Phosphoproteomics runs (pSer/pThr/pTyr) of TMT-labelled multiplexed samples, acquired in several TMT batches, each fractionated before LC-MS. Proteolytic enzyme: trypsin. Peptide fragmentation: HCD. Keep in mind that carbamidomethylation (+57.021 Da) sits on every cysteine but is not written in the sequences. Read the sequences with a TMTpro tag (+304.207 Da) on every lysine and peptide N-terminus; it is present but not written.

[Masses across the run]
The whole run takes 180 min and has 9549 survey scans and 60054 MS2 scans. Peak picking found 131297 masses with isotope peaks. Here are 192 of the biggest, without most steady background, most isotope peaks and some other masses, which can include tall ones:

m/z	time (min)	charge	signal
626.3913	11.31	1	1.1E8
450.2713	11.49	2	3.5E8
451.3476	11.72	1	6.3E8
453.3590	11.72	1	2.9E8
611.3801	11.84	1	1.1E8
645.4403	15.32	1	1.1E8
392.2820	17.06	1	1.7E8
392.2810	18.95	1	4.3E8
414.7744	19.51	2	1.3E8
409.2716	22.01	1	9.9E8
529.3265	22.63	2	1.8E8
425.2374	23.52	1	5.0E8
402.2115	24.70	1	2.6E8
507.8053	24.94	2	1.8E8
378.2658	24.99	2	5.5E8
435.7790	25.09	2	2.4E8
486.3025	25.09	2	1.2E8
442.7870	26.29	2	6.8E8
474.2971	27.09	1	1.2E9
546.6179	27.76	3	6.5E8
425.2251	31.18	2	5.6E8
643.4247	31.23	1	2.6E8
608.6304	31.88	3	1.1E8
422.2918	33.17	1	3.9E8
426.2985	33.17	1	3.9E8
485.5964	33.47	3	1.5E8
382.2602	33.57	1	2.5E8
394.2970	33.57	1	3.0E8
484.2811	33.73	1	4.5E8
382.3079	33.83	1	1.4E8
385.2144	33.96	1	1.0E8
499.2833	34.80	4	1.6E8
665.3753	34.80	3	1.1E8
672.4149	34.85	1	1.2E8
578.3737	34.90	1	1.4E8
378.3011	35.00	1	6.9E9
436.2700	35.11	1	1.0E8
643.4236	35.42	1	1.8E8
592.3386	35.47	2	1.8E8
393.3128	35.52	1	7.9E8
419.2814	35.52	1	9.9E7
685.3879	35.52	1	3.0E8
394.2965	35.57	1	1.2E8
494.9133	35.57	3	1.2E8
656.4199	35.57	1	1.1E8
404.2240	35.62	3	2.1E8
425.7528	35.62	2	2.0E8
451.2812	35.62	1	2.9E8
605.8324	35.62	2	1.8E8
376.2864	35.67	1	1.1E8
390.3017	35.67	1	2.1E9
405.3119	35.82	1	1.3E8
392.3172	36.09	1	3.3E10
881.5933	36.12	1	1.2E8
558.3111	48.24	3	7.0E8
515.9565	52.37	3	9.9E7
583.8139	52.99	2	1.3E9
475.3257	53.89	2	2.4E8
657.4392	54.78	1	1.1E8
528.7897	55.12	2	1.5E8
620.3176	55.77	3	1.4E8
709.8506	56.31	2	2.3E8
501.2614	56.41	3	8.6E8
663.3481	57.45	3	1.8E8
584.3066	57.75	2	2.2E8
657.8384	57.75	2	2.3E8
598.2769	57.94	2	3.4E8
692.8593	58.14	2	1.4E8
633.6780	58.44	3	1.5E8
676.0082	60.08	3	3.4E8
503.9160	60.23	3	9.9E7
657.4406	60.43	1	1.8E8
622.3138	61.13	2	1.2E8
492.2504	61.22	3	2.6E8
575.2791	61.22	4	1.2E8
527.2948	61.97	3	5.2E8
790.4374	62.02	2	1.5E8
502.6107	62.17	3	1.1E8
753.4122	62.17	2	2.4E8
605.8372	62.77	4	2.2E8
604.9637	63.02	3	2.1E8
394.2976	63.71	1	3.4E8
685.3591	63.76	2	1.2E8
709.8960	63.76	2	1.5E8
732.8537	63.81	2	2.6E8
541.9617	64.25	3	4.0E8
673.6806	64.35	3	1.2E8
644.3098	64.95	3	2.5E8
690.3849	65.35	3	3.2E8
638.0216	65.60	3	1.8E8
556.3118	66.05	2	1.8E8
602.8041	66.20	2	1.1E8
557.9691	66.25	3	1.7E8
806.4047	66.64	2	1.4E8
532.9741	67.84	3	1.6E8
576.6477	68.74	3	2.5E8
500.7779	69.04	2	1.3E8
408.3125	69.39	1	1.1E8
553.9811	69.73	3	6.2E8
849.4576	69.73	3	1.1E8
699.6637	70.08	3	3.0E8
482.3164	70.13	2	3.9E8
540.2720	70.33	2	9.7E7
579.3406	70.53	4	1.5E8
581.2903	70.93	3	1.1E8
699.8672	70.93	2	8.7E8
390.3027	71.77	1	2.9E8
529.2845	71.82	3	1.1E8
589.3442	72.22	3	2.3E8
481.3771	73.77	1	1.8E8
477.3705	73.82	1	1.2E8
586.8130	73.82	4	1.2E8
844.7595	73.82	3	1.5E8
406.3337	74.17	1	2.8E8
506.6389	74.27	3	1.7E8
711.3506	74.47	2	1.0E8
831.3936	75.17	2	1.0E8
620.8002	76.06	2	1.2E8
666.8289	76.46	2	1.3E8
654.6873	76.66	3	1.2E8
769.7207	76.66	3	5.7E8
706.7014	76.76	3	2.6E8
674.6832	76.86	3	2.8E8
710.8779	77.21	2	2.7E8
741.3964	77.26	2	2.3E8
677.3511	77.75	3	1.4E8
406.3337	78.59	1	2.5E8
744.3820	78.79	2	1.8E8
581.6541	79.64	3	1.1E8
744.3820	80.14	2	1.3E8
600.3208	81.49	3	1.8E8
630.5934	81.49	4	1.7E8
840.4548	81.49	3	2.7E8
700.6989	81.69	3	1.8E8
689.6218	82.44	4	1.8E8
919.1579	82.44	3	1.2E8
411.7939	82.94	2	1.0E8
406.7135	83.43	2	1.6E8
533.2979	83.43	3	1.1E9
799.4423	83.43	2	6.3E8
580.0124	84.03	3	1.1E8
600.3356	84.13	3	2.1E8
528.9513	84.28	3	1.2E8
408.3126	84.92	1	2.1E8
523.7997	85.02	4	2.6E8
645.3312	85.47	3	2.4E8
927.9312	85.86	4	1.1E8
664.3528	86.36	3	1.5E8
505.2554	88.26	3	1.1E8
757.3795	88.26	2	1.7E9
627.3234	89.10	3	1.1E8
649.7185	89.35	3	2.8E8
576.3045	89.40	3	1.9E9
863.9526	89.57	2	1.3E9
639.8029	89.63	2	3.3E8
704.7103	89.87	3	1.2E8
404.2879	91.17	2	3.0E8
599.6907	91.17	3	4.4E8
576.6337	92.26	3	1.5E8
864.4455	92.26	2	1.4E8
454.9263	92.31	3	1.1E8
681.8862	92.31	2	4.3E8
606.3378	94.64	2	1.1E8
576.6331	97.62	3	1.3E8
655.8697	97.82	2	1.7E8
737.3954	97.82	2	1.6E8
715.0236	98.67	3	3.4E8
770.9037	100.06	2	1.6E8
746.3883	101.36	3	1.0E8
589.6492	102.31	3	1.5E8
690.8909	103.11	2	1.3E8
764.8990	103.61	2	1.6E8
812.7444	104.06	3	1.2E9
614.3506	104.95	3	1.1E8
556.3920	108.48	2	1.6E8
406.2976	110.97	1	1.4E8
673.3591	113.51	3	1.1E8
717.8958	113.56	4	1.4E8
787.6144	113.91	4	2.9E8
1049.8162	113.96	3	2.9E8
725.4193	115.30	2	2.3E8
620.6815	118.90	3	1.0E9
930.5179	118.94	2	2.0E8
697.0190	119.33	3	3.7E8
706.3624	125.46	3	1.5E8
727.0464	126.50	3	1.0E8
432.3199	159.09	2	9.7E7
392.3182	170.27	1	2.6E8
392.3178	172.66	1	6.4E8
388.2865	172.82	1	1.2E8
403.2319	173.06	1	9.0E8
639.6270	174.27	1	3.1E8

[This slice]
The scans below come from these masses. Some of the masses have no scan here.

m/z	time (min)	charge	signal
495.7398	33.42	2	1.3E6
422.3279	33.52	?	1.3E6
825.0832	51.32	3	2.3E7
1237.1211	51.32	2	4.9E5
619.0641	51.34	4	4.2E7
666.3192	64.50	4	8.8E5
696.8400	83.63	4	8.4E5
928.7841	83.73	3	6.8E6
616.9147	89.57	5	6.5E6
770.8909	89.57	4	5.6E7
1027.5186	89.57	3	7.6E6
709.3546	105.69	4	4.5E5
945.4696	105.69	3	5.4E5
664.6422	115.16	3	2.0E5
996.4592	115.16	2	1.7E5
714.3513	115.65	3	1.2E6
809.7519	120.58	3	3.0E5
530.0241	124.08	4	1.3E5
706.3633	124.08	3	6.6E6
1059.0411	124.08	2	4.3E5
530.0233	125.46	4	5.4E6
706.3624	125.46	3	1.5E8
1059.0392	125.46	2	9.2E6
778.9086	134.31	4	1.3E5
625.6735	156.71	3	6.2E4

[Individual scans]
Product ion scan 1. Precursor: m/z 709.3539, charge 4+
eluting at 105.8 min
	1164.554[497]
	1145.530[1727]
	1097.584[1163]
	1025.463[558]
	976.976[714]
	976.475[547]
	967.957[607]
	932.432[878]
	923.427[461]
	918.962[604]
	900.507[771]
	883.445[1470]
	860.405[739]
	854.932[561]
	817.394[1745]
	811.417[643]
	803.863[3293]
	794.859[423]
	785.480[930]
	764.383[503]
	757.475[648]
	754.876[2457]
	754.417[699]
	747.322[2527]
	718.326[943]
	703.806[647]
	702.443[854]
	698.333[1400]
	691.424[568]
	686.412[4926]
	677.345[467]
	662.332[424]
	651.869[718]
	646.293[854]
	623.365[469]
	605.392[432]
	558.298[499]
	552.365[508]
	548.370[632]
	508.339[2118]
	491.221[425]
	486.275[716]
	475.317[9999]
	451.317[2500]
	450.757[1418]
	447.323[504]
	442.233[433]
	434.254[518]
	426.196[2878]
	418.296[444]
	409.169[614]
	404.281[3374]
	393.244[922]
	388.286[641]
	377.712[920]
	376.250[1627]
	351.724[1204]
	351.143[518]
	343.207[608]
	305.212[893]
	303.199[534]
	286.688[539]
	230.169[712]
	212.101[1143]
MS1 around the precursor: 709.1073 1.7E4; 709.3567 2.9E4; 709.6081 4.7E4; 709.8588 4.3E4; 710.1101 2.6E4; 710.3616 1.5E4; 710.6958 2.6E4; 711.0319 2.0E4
Sequence: AVPNVDAGSIISDTERS[Phospho]DDGK
Match confidence: moderate
Also possible: AVPNVDAGSIISDT[Phospho]ERSDDGK (very low)
The fragments leave the site open.
Marked peaks (top candidate):
  475.32 b2
  686.41 b4
  803.86 y11^2
  426.20 int. PNVD
  747.32 y10^2
  451.32 y1
  754.88 y11-H3PO4^2
  508.34 y2
  376.25 b1
  883.45 y14-H3PO4^2
  698.33 y10-H3PO4^2
  1097.58 b9-H2O
  212.10 int. PN
  785.48 b5
  305.21 cleaved tag
  932.43 y14^2
  646.29 y8^2
  900.51 b6
  860.41 y12^2
  976.98 y16-H3PO4^2 13C
  703.81 y9^2
  811.42 y12-H3PO4^2
  967.96 y15^2
  918.96 y15-H3PO4^2
  854.93 y13-H3PO4^2
  1025.46 y16^2
  976.48 y16-H3PO4^2
  447.32 a2
  623.37 y3
  923.43 y14-H2O^2
  794.86 y11-H2O^2

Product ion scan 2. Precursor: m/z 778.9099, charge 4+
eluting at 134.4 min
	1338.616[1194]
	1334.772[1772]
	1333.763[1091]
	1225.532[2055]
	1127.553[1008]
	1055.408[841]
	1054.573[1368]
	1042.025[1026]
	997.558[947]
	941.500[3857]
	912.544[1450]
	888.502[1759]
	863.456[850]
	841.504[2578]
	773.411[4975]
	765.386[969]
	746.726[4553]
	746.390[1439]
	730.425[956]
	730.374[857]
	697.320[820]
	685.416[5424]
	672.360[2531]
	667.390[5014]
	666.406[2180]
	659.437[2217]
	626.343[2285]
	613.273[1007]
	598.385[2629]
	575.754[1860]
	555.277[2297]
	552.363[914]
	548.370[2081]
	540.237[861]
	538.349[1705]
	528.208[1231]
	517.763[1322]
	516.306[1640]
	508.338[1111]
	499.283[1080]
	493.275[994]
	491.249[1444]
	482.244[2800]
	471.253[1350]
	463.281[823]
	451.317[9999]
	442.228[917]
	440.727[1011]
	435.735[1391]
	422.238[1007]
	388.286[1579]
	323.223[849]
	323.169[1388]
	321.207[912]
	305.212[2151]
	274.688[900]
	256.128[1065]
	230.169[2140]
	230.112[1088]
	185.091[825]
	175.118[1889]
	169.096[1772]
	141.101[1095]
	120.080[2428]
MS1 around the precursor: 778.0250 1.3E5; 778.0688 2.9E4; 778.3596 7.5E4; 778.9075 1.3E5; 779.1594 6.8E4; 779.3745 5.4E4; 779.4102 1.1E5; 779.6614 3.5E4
Sequence: GPGSS[Phospho]PETAGIPASVSPPQVAGVSFK
Match confidence: moderate
Also possible: GPGS[Phospho]SPETAGIPASVSPPQVAGVSFK (very low)
The fragments leave the site open.
Marked peaks (top candidate):
  451.32 y1
  685.42 y3
  667.39 y10^2
  598.39 y2
  841.50 y5
  672.36 b5-H3PO4
  120.08 imm. F
  305.21 cleaved tag
  1225.53 b10
  1334.77 y10 13C
  516.31 b3
  912.54 y6
  323.17 int. PPQ
  1338.62 b11
  1333.76 y10
  230.11 int. TAG
  256.13 int. PAS
  1127.55 b10-H3PO4
  422.24 int. PPQV
  493.28 int. PPQVA
  442.23 int. PASVS

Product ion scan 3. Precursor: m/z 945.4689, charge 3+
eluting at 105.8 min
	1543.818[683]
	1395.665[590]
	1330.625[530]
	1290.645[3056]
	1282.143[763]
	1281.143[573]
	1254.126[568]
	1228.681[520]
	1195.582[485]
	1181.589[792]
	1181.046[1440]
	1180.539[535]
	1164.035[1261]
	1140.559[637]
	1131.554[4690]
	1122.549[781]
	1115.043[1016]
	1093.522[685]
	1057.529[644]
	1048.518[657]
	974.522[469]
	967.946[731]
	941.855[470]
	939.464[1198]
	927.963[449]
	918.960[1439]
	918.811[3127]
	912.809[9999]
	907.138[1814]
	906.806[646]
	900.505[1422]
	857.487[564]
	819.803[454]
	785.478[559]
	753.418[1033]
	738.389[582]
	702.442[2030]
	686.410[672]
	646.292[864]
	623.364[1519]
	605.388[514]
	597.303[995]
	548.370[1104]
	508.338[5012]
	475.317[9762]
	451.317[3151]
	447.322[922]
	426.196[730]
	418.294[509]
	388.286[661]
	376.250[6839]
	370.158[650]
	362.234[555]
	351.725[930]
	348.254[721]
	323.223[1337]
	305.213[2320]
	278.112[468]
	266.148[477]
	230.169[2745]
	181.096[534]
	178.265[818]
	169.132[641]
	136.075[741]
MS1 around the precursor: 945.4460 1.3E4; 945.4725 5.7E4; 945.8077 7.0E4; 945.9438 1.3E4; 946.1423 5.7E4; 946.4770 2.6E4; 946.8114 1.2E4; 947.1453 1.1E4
Sequence: AVPNVDAGSIISDTERS[Phospho]DDGK
Match confidence: moderate
Also possible: AVPNVDAGSIISDT[Phospho]ERSDDGK (very low)
The fragments leave the site open.
Marked peaks (top candidate):
  912.81 precursor-H3PO4^3
  475.32 b2
  376.25 b1
  508.34 y2
  1131.55 y19-H3PO4^2
  451.32 y1
  305.21 cleaved tag
  623.36 y3
  1181.05 y19^2 13C
  918.96 y15-H3PO4^2
  900.51 b6
  1164.04 b19^2
  939.46 precursor-H2O^3
  1115.04 b19-H3PO4^2
  597.30 y8-H3PO4^2
  447.32 a2
  646.29 y8^2
  967.95 y15^2
  426.20 int. PNVD
  348.25 a1
  1543.82 b13
  686.41 b4
  1057.53 b18-H3PO4^2
  1395.67 y10-H3PO4
  738.39 y4
  785.48 b5
  1180.54 y19^2
  1228.68 b10

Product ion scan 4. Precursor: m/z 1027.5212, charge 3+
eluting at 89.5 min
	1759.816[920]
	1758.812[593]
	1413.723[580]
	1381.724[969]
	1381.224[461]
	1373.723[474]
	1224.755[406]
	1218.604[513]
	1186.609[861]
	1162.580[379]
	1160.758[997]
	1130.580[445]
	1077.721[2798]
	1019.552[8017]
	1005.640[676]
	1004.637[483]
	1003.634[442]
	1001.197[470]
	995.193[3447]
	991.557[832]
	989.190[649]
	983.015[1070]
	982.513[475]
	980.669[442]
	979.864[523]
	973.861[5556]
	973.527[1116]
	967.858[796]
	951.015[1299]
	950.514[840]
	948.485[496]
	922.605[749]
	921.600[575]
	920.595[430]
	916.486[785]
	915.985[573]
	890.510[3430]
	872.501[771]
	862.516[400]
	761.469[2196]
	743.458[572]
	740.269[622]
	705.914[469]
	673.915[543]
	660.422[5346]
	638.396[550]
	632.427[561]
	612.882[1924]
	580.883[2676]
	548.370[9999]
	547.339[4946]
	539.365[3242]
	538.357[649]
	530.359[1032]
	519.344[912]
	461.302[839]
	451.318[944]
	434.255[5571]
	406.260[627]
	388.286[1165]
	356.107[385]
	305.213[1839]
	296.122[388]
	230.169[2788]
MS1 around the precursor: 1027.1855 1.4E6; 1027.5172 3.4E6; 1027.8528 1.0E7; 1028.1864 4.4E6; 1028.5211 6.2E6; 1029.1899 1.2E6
Sequence: EIITEEPS[Phospho]EEEADM[Oxidation]PKPK
Match confidence: very high
Marked peaks:
  548.37 y2
  1019.55 b6
  434.26 b1
  660.42 b3
  547.34 b2
  890.51 b5
  539.37 y4^2
  1077.72 y4
  580.88 y5-CH4SO^2
  761.47 b4
  612.88 y5^2
  305.21 cleaved tag
  983.02 y12-H3PO4^2 13C
  530.36 y2-H2O
  1160.76 y5-CH4SO
  451.32 y1
  1759.82 b13-H3PO4 13C
  519.34 a2
  991.56 a6
  872.50 b5-H2O
  406.26 a1
  1758.81 b13-H3PO4
  743.46 b4-H2O
  632.43 a3
  673.92 y7-CH4SO^2
  982.51 y12-H3PO4^2
  705.91 y7^2
  980.67 y3
  1224.76 y5
  862.52 a5

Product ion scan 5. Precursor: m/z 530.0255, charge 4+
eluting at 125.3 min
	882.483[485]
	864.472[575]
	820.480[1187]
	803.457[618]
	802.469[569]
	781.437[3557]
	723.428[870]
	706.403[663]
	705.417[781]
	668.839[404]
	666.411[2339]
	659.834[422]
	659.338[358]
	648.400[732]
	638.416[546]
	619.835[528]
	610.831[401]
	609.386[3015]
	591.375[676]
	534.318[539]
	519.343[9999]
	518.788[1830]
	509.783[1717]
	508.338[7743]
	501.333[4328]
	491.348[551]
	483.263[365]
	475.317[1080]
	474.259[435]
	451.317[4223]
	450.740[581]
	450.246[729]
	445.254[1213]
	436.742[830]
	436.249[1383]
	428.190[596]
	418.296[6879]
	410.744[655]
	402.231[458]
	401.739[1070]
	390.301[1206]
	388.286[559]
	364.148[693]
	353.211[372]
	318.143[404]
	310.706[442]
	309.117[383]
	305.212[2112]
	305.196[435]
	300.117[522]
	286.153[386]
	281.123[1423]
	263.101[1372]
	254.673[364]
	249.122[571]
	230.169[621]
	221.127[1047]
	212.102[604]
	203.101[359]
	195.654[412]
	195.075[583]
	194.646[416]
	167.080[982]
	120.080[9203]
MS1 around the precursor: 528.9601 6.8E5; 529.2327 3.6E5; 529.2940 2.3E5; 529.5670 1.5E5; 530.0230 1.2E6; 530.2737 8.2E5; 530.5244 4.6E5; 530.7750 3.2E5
Sequence: LTFDTTFS[Phospho]PNTGK
Match confidence: high
Marked peaks:
  519.34 b2
  120.08 imm. F
  508.34 y2
  418.30 b1
  501.33 b2-H2O
  451.32 y1
  781.44 b4
  609.39 y3
  666.41 b3
  305.21 cleaved tag
  518.79 y7-H3PO4^2
  263.10 int. FD
  445.25 y6-H3PO4^2
  390.30 a1
  820.48 y5
  401.74 y5-H2O^2
  221.13 int. TF-CO
  723.43 y4
  705.42 y4-H2O
  648.40 b3-H2O
  364.15 int. TFD
  591.38 y3-H2O
  706.40 y4-NH3
  410.74 y5^2
  803.46 y5-NH3
  212.10 int. PN
  864.47 b5-H2O
  249.12 int. TF
  802.47 y5-H2O
  491.35 a2
  638.42 a3
  619.84 y9-H3PO4^2
  882.48 b5
  402.23 y5-NH3^2
  305.20 y3^2
  353.21 y4-H2O^2
  254.67 y2^2
  203.10 int. TT

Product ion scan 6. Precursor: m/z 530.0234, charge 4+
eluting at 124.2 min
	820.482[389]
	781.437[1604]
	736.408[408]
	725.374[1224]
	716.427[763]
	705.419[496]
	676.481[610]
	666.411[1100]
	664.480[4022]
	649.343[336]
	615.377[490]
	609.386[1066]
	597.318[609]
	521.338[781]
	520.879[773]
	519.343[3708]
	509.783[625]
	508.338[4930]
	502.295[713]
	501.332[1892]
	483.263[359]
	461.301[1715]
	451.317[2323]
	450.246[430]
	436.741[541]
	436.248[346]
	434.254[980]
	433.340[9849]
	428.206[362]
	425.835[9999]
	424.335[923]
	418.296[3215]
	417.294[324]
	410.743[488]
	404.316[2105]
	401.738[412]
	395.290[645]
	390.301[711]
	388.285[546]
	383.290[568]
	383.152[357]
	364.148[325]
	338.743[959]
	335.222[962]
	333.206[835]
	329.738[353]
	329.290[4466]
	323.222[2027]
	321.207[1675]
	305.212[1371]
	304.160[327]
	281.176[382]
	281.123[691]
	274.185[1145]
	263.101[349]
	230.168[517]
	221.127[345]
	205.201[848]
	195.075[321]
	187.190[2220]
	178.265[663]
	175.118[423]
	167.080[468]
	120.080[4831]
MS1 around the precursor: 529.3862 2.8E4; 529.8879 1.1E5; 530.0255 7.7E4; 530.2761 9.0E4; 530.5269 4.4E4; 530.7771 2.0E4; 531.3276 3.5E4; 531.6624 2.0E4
Sequence: LTFDT[Phospho]TFSPNTGK
Match confidence: low
Also possible: LTFDTT[Phospho]FSPNTGK (low); LTFDTTFS[Phospho]PNTGK (very low)
The fragments leave the site open.
Marked peaks (top candidate):
  508.34 y2
  120.08 imm. F
  519.34 b2
  418.30 b1
  451.32 y1
  501.33 b2-H2O
  781.44 b4
  305.21 cleaved tag
  666.41 b3
  609.39 y3
  390.30 a1
  705.42 y4-H2O
  410.74 y5^2
  401.74 y5-H2O^2
  820.48 y5
  364.15 int. TFD

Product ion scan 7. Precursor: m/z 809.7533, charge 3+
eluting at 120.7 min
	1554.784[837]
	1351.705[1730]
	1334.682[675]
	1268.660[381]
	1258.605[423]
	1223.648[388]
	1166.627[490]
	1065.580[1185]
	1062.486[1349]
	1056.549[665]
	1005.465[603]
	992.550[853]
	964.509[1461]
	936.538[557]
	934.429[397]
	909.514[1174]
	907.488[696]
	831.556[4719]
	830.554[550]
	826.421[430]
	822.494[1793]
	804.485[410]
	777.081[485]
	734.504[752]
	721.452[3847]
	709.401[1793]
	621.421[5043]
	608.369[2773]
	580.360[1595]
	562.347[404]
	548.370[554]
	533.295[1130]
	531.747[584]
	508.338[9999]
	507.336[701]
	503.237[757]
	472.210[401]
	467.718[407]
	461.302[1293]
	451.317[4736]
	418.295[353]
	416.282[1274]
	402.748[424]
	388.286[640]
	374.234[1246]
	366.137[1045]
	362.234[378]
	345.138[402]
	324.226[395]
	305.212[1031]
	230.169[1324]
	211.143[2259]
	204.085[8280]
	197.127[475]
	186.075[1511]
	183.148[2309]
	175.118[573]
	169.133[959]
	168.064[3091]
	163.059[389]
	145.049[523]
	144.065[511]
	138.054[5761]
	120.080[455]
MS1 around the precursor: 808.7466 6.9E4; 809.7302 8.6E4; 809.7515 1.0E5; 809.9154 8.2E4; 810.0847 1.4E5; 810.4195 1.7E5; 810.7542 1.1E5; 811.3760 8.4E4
Sequence: S[Phospho]PPPGNAGPVIM[Oxidation]SLEEK
Match confidence: low
Also possible: S[Phospho]PPPGNAGPVIM[Oxidation]SIEEK (low)
Leucine and isoleucine cannot be told apart here.
Marked peaks (top candidate):
  451.32 y1
  709.40 y3
  580.36 y2
  964.51 b8-H3PO4
  1062.49 b8
  909.51 y5
  305.21 cleaved tag
  992.55 y6-CH4SO
  907.49 b7-H3PO4
  1056.55 y6
  1005.47 b7
  1258.61 b10
  562.35 y2-H2O
  472.21 b1
  934.43 b6

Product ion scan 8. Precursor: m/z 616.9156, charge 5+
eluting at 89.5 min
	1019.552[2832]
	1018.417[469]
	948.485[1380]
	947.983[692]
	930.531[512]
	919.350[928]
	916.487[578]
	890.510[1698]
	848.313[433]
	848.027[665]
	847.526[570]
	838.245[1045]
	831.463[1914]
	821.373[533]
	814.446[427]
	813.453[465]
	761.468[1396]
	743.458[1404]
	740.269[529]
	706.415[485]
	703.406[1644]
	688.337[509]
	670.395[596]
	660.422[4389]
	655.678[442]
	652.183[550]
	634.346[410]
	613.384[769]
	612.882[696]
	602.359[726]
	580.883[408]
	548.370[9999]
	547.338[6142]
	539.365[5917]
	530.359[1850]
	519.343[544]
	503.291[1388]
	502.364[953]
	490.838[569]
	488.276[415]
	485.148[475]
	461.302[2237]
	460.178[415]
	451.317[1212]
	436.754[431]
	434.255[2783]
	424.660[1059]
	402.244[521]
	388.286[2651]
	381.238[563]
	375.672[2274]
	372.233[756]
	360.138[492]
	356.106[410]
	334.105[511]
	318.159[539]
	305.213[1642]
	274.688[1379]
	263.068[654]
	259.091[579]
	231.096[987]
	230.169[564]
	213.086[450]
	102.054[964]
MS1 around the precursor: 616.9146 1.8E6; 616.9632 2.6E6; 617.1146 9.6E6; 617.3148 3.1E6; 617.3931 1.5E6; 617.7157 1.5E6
The same neutral mass as scan 4, in a different charge state and at about the same time. The peaks in common include scan 4's b3, b4, b5, b6, y1, y2, y4^2 and y5^2.
Sequence: EIITEEPS[Phospho]EEEADM[Oxidation]PKPK
Match confidence: very high
Marked peaks:
  548.37 y2
  547.34 b2
  539.37 y4^2
  660.42 b3
  1019.55 b6
  434.26 b1
  530.36 y2-H2O
  890.51 b5
  305.21 cleaved tag
  743.46 b4-H2O
  761.47 b4
  274.69 y2^2
  451.32 y1
  231.10 int. TE
  102.05 imm. E
  613.38 y5^2 13C
  612.88 y5^2
  263.07 int. DM[Oxidation]
  670.40 y6^2
  259.09 int. EE
  490.84 y3^2
  652.18 int. PS[Phospho]EEE
  519.34 a2
  334.11 int. ADM[Oxidation]
  360.14 int. TEE
  213.09 int. TE-H2O
  580.88 y5-CH4SO^2

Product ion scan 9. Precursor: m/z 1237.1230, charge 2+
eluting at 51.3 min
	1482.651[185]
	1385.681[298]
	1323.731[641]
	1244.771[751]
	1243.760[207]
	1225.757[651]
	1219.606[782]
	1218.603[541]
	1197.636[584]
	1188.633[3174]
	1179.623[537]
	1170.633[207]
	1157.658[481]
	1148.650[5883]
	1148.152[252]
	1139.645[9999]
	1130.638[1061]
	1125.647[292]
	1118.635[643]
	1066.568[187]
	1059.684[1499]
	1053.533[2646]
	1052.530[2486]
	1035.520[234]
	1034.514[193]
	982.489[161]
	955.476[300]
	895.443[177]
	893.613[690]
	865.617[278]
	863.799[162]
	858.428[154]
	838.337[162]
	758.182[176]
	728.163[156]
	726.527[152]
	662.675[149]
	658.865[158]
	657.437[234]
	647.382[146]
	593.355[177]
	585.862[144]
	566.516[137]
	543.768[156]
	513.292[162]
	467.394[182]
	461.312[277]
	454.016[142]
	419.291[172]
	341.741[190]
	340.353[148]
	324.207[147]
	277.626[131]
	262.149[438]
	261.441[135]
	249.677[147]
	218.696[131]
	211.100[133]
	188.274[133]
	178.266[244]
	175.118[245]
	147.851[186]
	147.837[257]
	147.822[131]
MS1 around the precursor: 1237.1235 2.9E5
Sequence: RKPS[Phospho]PS[Phospho]PPPPTATESR
Match confidence: very high
Marked peaks:
  1139.65 b4-H2O
  1053.53 y10 13C
  1052.53 y10
  1059.68 b4-H3PO4
  1219.61 y12-H3PO4 13C
  893.61 b2
  1323.73 b6-H3PO4
  1218.60 y12-H3PO4
  1157.66 b4
  262.15 y2
  955.48 y9
  865.62 a2
  461.31 b1
  175.12 y1
  1035.52 y10-H2O 13C
  1034.51 y10-H2O
  1482.65 y14-H3PO4
  858.43 y8

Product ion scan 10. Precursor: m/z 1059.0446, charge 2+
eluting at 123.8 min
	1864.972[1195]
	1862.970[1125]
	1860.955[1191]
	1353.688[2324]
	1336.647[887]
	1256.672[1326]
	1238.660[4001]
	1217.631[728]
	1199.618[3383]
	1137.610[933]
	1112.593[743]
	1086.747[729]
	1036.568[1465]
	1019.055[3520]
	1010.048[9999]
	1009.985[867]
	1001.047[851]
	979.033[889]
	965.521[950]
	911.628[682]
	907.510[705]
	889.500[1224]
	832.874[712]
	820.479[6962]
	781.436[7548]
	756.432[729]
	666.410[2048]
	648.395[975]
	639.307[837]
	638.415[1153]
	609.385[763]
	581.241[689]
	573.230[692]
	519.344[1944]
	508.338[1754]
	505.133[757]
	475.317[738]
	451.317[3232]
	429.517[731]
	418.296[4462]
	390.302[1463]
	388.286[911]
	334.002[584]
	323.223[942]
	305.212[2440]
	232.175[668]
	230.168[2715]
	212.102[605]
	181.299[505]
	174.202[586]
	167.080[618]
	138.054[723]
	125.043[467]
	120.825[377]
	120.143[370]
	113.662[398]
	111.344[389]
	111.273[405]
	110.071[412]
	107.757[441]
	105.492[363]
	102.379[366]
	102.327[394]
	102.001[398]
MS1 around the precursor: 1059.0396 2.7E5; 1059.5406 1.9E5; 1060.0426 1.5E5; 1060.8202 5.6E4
The same neutral mass as scan 5, at another charge. The peaks in common include that scan's b1, b2, b3, b4, y1, y2, y3 and y5.
Sequence: LTFDTTFS[Phospho]PNTGK
Match confidence: high
Marked peaks:
  1010.05 precursor-H3PO4^2
  781.44 b4
  820.48 y5
  418.30 b1
  1238.66 y9-H3PO4
  1199.62 b8-H3PO4
  451.32 y1
  305.21 cleaved tag
  1353.69 y10-H3PO4
  666.41 b3
  519.34 b2
  508.34 y2
  1036.57 y7-H3PO4
  390.30 a1
  889.50 y6-H3PO4
  638.42 a3
  648.40 b3-H2O
  965.52 b6-H2O
  1137.61 y8-H3PO4
  1336.65 y9
  609.39 y3
  1112.59 b7-H2O
  212.10 int. PN

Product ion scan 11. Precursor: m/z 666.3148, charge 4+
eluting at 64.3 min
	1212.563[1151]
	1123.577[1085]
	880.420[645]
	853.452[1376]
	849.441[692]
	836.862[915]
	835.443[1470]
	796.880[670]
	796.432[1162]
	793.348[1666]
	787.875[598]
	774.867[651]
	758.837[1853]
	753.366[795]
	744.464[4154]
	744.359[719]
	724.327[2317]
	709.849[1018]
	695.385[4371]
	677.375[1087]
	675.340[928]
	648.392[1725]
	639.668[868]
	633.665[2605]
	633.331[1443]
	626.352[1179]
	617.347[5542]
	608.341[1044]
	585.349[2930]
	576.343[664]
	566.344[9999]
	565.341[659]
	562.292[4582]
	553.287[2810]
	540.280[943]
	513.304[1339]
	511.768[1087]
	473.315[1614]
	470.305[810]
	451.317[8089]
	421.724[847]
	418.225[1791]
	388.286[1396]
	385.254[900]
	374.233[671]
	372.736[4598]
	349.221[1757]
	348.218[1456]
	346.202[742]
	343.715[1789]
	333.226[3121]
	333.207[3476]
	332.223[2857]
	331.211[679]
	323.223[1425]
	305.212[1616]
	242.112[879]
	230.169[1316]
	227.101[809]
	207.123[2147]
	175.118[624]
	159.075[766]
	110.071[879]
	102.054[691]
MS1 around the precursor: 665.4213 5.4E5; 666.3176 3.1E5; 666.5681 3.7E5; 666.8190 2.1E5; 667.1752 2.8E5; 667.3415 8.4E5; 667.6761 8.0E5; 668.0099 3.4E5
Sequence: SRLT[Phospho]PT[Phospho]TPESSSTGTEDK
Match confidence: very low
Also possible: S[Phospho]RLTPT[Phospho]TPESSSTGTEDK (very low); SRLT[Phospho]PTT[Phospho]PESSSTGTEDK (very low); S[Phospho]RLTPTT[Phospho]PESSSTGTEDK (very low)
The fragments leave the site open.
Marked peaks (top candidate):
  566.34 y2
  451.32 y1
  372.74 b4-H3PO4^2
  562.29 b7-H3PO4^2
  695.39 y3
  744.46 b4-H3PO4
  724.33 b9^2
  758.84 b10-H2O^2
  418.23 y5-H2O^2
  305.21 cleaved tag
  835.44 y5-H2O
  853.45 y5
  796.43 y4
  511.77 b6-H3PO4^2
  677.38 y3-H2O
  1123.58 b7-H3PO4
  675.34 b9-H3PO4^2
  421.72 b4^2
  227.10 int. PE
  159.08 int. TG
  102.05 imm. E

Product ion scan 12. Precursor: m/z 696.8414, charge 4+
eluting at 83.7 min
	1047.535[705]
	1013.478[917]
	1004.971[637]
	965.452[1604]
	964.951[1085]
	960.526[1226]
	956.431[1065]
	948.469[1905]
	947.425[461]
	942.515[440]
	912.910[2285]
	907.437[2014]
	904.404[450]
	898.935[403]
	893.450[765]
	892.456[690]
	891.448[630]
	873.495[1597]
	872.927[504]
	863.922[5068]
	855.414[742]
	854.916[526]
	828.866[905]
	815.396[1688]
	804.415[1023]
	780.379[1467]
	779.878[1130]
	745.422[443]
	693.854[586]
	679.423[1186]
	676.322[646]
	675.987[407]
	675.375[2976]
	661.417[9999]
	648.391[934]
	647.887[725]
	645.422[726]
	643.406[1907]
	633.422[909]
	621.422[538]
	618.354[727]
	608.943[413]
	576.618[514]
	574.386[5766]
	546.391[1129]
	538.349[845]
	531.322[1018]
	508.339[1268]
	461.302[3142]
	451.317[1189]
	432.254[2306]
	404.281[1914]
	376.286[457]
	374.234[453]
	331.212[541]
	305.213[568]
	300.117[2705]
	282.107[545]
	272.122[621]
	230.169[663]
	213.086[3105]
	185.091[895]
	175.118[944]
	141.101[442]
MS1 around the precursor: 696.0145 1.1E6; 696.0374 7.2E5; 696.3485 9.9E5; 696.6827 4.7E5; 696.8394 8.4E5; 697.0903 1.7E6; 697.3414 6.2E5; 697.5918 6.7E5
Sequence: VGLSPDSPAGDRNS[Phospho]VGSEGSVGSIR
Match confidence: high
Marked peaks:
  661.42 b4
  574.39 b3
  863.92 y18-H3PO4^2
  461.30 b2
  213.09 int. PD
  675.38 y7
  300.12 int. SPD
  432.25 y4
  912.91 y18^2
  907.44 y19-H3PO4^2
  404.28 b1
  643.41 b4-H2O
  948.47 y10
  815.40 y17-H3PO4^2
  965.45 y20-H3PO4^2 13C
  873.50 b6
  780.38 y16-H3PO4^2 13C
  960.53 b7
  779.88 y16-H3PO4^2
  546.39 a3
  964.95 y20-H3PO4^2
  956.43 y19^2
  804.42 y8
  531.32 y5
  175.12 y1
  1013.48 y21-H3PO4^2
  633.42 a4
  828.87 y16^2
  185.09 int. SP
  618.35 y6
  1047.54 y11
  892.46 y9 13C
  891.45 y9
  693.85 y14-H3PO4^2
  305.21 cleaved tag
  282.11 int. SPD-H2O
  947.43 y19-H2O^2
  376.29 a1
  904.40 y18-NH3^2
  942.52 b7-H2O
  608.94 y18^3

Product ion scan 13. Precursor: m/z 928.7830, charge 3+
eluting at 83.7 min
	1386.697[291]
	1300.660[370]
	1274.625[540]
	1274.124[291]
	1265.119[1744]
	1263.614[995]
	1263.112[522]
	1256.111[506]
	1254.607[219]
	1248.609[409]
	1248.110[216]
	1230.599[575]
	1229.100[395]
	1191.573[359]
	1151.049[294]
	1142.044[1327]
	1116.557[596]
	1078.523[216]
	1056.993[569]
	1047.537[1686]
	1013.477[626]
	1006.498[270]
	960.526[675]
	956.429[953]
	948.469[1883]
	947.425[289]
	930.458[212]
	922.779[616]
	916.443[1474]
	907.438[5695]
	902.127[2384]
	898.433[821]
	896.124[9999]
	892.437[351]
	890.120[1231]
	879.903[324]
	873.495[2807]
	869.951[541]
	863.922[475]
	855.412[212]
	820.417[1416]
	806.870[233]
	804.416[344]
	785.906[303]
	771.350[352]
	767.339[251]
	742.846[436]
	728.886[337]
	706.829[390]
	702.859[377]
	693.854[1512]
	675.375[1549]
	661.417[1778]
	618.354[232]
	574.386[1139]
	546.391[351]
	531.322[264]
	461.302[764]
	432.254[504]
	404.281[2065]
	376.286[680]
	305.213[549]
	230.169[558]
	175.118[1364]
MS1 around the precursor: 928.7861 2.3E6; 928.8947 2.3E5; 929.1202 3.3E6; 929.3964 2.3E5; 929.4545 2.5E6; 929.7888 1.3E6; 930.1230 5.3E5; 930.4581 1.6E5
Same neutral mass as scan 12, at another charge and at about the same time. Shared peaks include that scan's y4, y5, y6, y7, y8, y10, y11 and y19^2.
Sequence: VGLSPDSPAGDRNS[Phospho]VGSEGSVGSIR
Match confidence: very high
Marked peaks:
  896.12 precursor-H3PO4^3
  907.44 y19-H3PO4^2
  873.50 b6
  404.28 b1
  948.47 y10
  661.42 b4
  1047.54 y11
  675.38 y7
  693.85 y14-H3PO4^2
  820.42 b14-H3PO4^2
  175.12 y1
  1142.04 y24-H3PO4^2
  574.39 b3
  956.43 y19^2
  461.30 b2
  376.29 a1
  960.53 b7
  1013.48 y21-H3PO4^2
  922.78 precursor-H2O^3
  1116.56 y12-H3PO4
  1230.60 y13-H3PO4
  1056.99 y22-H3PO4^2
  305.21 cleaved tag
  869.95 b15-H3PO4^2
  432.25 y4
  863.92 y18-H3PO4^2
  742.85 y14^2
  1300.66 b11
  546.39 a3
  804.42 y8
  728.89 b12^2
  785.91 b13^2
  1386.70 y14-H3PO4
  947.43 y19-H2O^2
  1006.50 b18-H3PO4^2
  531.32 y5
  618.35 y6
  1078.52 b20-H3PO4^2
  930.46 y10-H2O

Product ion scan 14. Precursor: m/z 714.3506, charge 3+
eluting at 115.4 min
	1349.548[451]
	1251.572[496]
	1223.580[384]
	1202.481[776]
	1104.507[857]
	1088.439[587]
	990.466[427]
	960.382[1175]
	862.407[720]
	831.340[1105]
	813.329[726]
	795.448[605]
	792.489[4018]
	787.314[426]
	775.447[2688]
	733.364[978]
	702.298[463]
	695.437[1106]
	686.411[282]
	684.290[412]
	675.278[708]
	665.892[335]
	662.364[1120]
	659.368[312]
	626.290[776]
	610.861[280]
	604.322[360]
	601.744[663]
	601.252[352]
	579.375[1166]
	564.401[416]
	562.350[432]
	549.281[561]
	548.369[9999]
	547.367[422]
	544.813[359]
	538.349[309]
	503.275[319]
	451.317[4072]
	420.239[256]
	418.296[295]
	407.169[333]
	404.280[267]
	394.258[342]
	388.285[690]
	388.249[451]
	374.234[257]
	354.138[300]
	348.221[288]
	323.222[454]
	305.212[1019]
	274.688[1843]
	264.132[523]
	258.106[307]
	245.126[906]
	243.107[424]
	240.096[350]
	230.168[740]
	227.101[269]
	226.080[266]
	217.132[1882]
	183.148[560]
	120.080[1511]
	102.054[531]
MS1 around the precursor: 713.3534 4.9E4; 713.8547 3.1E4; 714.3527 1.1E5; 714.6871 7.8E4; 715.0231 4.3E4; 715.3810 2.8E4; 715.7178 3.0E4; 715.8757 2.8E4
Sequence: T[Phospho]DTEEQNFPFPK
Match confidence: very high
Marked peaks:
  548.37 y2
  451.32 y1
  792.49 y4
  217.13 int. FP-CO
  274.69 y2^2
  120.08 imm. F
  960.38 b5
  695.44 y3
  831.34 b4
  305.21 cleaved tag
  733.36 b4-H3PO4
  245.13 int. FP
  1104.51 b7-H3PO4
  1202.48 b7
  813.33 b4-H2O
  862.41 b5-H3PO4
  1088.44 b6
  102.05 imm. E
  1251.57 b8-H3PO4
  702.30 b3
  1349.55 b8
  990.47 b6-H3PO4
  243.11 int. QN
  684.29 b3-H2O
  604.32 b3-H3PO4
  601.25 b2
  240.10 int. EQ-H2O
  503.28 b2-H3PO4
  258.11 int. EQ
  348.22 y3^2

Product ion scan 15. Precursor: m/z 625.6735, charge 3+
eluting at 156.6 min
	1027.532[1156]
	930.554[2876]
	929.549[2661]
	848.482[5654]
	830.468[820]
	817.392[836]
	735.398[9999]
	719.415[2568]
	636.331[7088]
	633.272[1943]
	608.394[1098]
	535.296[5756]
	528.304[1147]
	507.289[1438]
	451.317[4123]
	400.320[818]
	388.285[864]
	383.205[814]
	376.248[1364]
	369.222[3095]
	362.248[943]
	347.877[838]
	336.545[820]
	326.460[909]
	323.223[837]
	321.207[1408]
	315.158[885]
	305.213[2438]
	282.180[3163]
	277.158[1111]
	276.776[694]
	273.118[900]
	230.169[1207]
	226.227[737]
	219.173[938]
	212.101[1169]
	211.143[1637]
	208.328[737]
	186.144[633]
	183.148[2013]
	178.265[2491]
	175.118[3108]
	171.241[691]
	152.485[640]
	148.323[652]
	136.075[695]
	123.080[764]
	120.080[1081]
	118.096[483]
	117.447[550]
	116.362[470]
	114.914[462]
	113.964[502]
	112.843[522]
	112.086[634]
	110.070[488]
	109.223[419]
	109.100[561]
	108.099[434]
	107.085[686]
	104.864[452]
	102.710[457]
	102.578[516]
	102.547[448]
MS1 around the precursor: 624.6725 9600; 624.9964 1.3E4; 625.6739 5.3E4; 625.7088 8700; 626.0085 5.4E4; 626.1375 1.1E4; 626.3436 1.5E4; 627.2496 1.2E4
Sequence: AMEVLPLALPS[Phospho]PPR
Match confidence: very high
Marked peaks:
  735.40 b4
  636.33 b3
  535.30 y5-H3PO4
  848.48 b5
  282.18 int. PLA
  175.12 y1
  369.22 y3
  930.55 y9-H3PO4 13C
  929.55 y9-H3PO4
  719.42 y7-H3PO4
  305.21 cleaved tag
  183.15 int. LP-CO
  633.27 y5
  211.14 int. LP
  507.29 b2
  376.25 b1
  1027.53 y9
  817.39 y7
  830.47 b5-H2O
  112.09 imm. R-NH3

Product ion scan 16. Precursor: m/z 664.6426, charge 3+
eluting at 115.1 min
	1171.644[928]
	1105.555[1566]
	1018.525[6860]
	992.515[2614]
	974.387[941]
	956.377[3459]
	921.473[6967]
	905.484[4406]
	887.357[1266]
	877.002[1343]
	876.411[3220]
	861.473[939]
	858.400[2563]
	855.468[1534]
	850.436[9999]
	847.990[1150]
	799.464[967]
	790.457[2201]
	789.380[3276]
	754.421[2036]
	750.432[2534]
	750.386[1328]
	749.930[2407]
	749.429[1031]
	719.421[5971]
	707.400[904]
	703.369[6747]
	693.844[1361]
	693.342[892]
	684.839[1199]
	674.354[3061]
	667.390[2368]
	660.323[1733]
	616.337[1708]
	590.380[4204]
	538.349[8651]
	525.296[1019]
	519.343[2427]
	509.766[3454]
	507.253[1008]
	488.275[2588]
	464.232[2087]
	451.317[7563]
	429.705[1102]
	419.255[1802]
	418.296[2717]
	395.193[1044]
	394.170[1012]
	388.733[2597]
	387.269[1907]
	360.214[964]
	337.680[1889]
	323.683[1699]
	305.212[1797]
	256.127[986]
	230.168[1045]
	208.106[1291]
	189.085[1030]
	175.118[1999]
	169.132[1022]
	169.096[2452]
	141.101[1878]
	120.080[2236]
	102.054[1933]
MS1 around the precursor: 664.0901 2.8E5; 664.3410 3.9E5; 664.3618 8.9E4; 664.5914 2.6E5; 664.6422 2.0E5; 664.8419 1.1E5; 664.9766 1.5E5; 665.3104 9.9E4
Sequence: NS[Phospho]WDSPAFSNDVIR
Match confidence: very high
Marked peaks:
  850.44 y7
  921.47 y8
  1018.53 y9
  703.37 y6
  956.38 b5-H2O
  509.77 y9^2
  789.38 b4-H3PO4
  876.41 b5-H3PO4
  674.35 b3-H3PO4
  488.28 b2-H3PO4
  120.08 imm. F
  175.12 y1
  387.27 y3
  419.26 b1
  305.21 cleaved tag
  616.34 y5
  1105.56 y10
  887.36 b4
  256.13 int. SPA
  974.39 b5

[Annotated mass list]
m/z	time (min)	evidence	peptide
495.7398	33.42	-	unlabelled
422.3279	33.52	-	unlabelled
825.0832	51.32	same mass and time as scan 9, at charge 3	RKPS[Phospho]PS[Phospho]PPPPTATESR
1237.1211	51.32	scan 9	RKPS[Phospho]PS[Phospho]PPPPTATESR
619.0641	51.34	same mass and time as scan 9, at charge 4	RKPS[Phospho]PS[Phospho]PPPPTATESR
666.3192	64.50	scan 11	SRLT[Phospho]PT[Phospho]TPESSSTGTEDK (site uncertain)
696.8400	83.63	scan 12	VGLSPDSPAGDRNS[Phospho]VGSEGSVGSIR
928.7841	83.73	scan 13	VGLSPDSPAGDRNS[Phospho]VGSEGSVGSIR
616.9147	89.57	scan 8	EIITEEPS[Phospho]EEEADM[Oxidation]PKPK
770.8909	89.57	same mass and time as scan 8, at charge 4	EIITEEPS[Phospho]EEEADM[Oxidation]PKPK
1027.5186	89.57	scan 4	EIITEEPS[Phospho]EEEADM[Oxidation]PKPK
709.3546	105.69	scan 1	AVPNVDAGSIISDTERS[Phospho]DDGK (site uncertain)
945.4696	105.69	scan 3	AVPNVDAGSIISDTERS[Phospho]DDGK (site uncertain)
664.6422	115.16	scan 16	NS[Phospho]WDSPAFSNDVIR
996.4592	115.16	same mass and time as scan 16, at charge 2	NS[Phospho]WDSPAFSNDVIR
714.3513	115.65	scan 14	T[Phospho]DTEEQNFPFPK
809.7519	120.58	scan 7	S[Phospho]PPPGNAGPVIM[Oxidation]SLEEK (I or L uncertain)
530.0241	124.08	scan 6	LTFDT[Phospho]TFSPNTGK (site uncertain)
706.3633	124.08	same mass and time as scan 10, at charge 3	LTFDTTFS[Phospho]PNTGK
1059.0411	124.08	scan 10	LTFDTTFS[Phospho]PNTGK
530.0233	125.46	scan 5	LTFDTTFS[Phospho]PNTGK
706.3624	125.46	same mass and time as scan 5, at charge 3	LTFDTTFS[Phospho]PNTGK
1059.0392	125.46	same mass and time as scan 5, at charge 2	LTFDTTFS[Phospho]PNTGK
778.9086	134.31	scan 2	GPGSS[Phospho]PETAGIPASVSPPQVAGVSFK (site uncertain)
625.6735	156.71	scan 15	AMEVLPLALPS[Phospho]PPR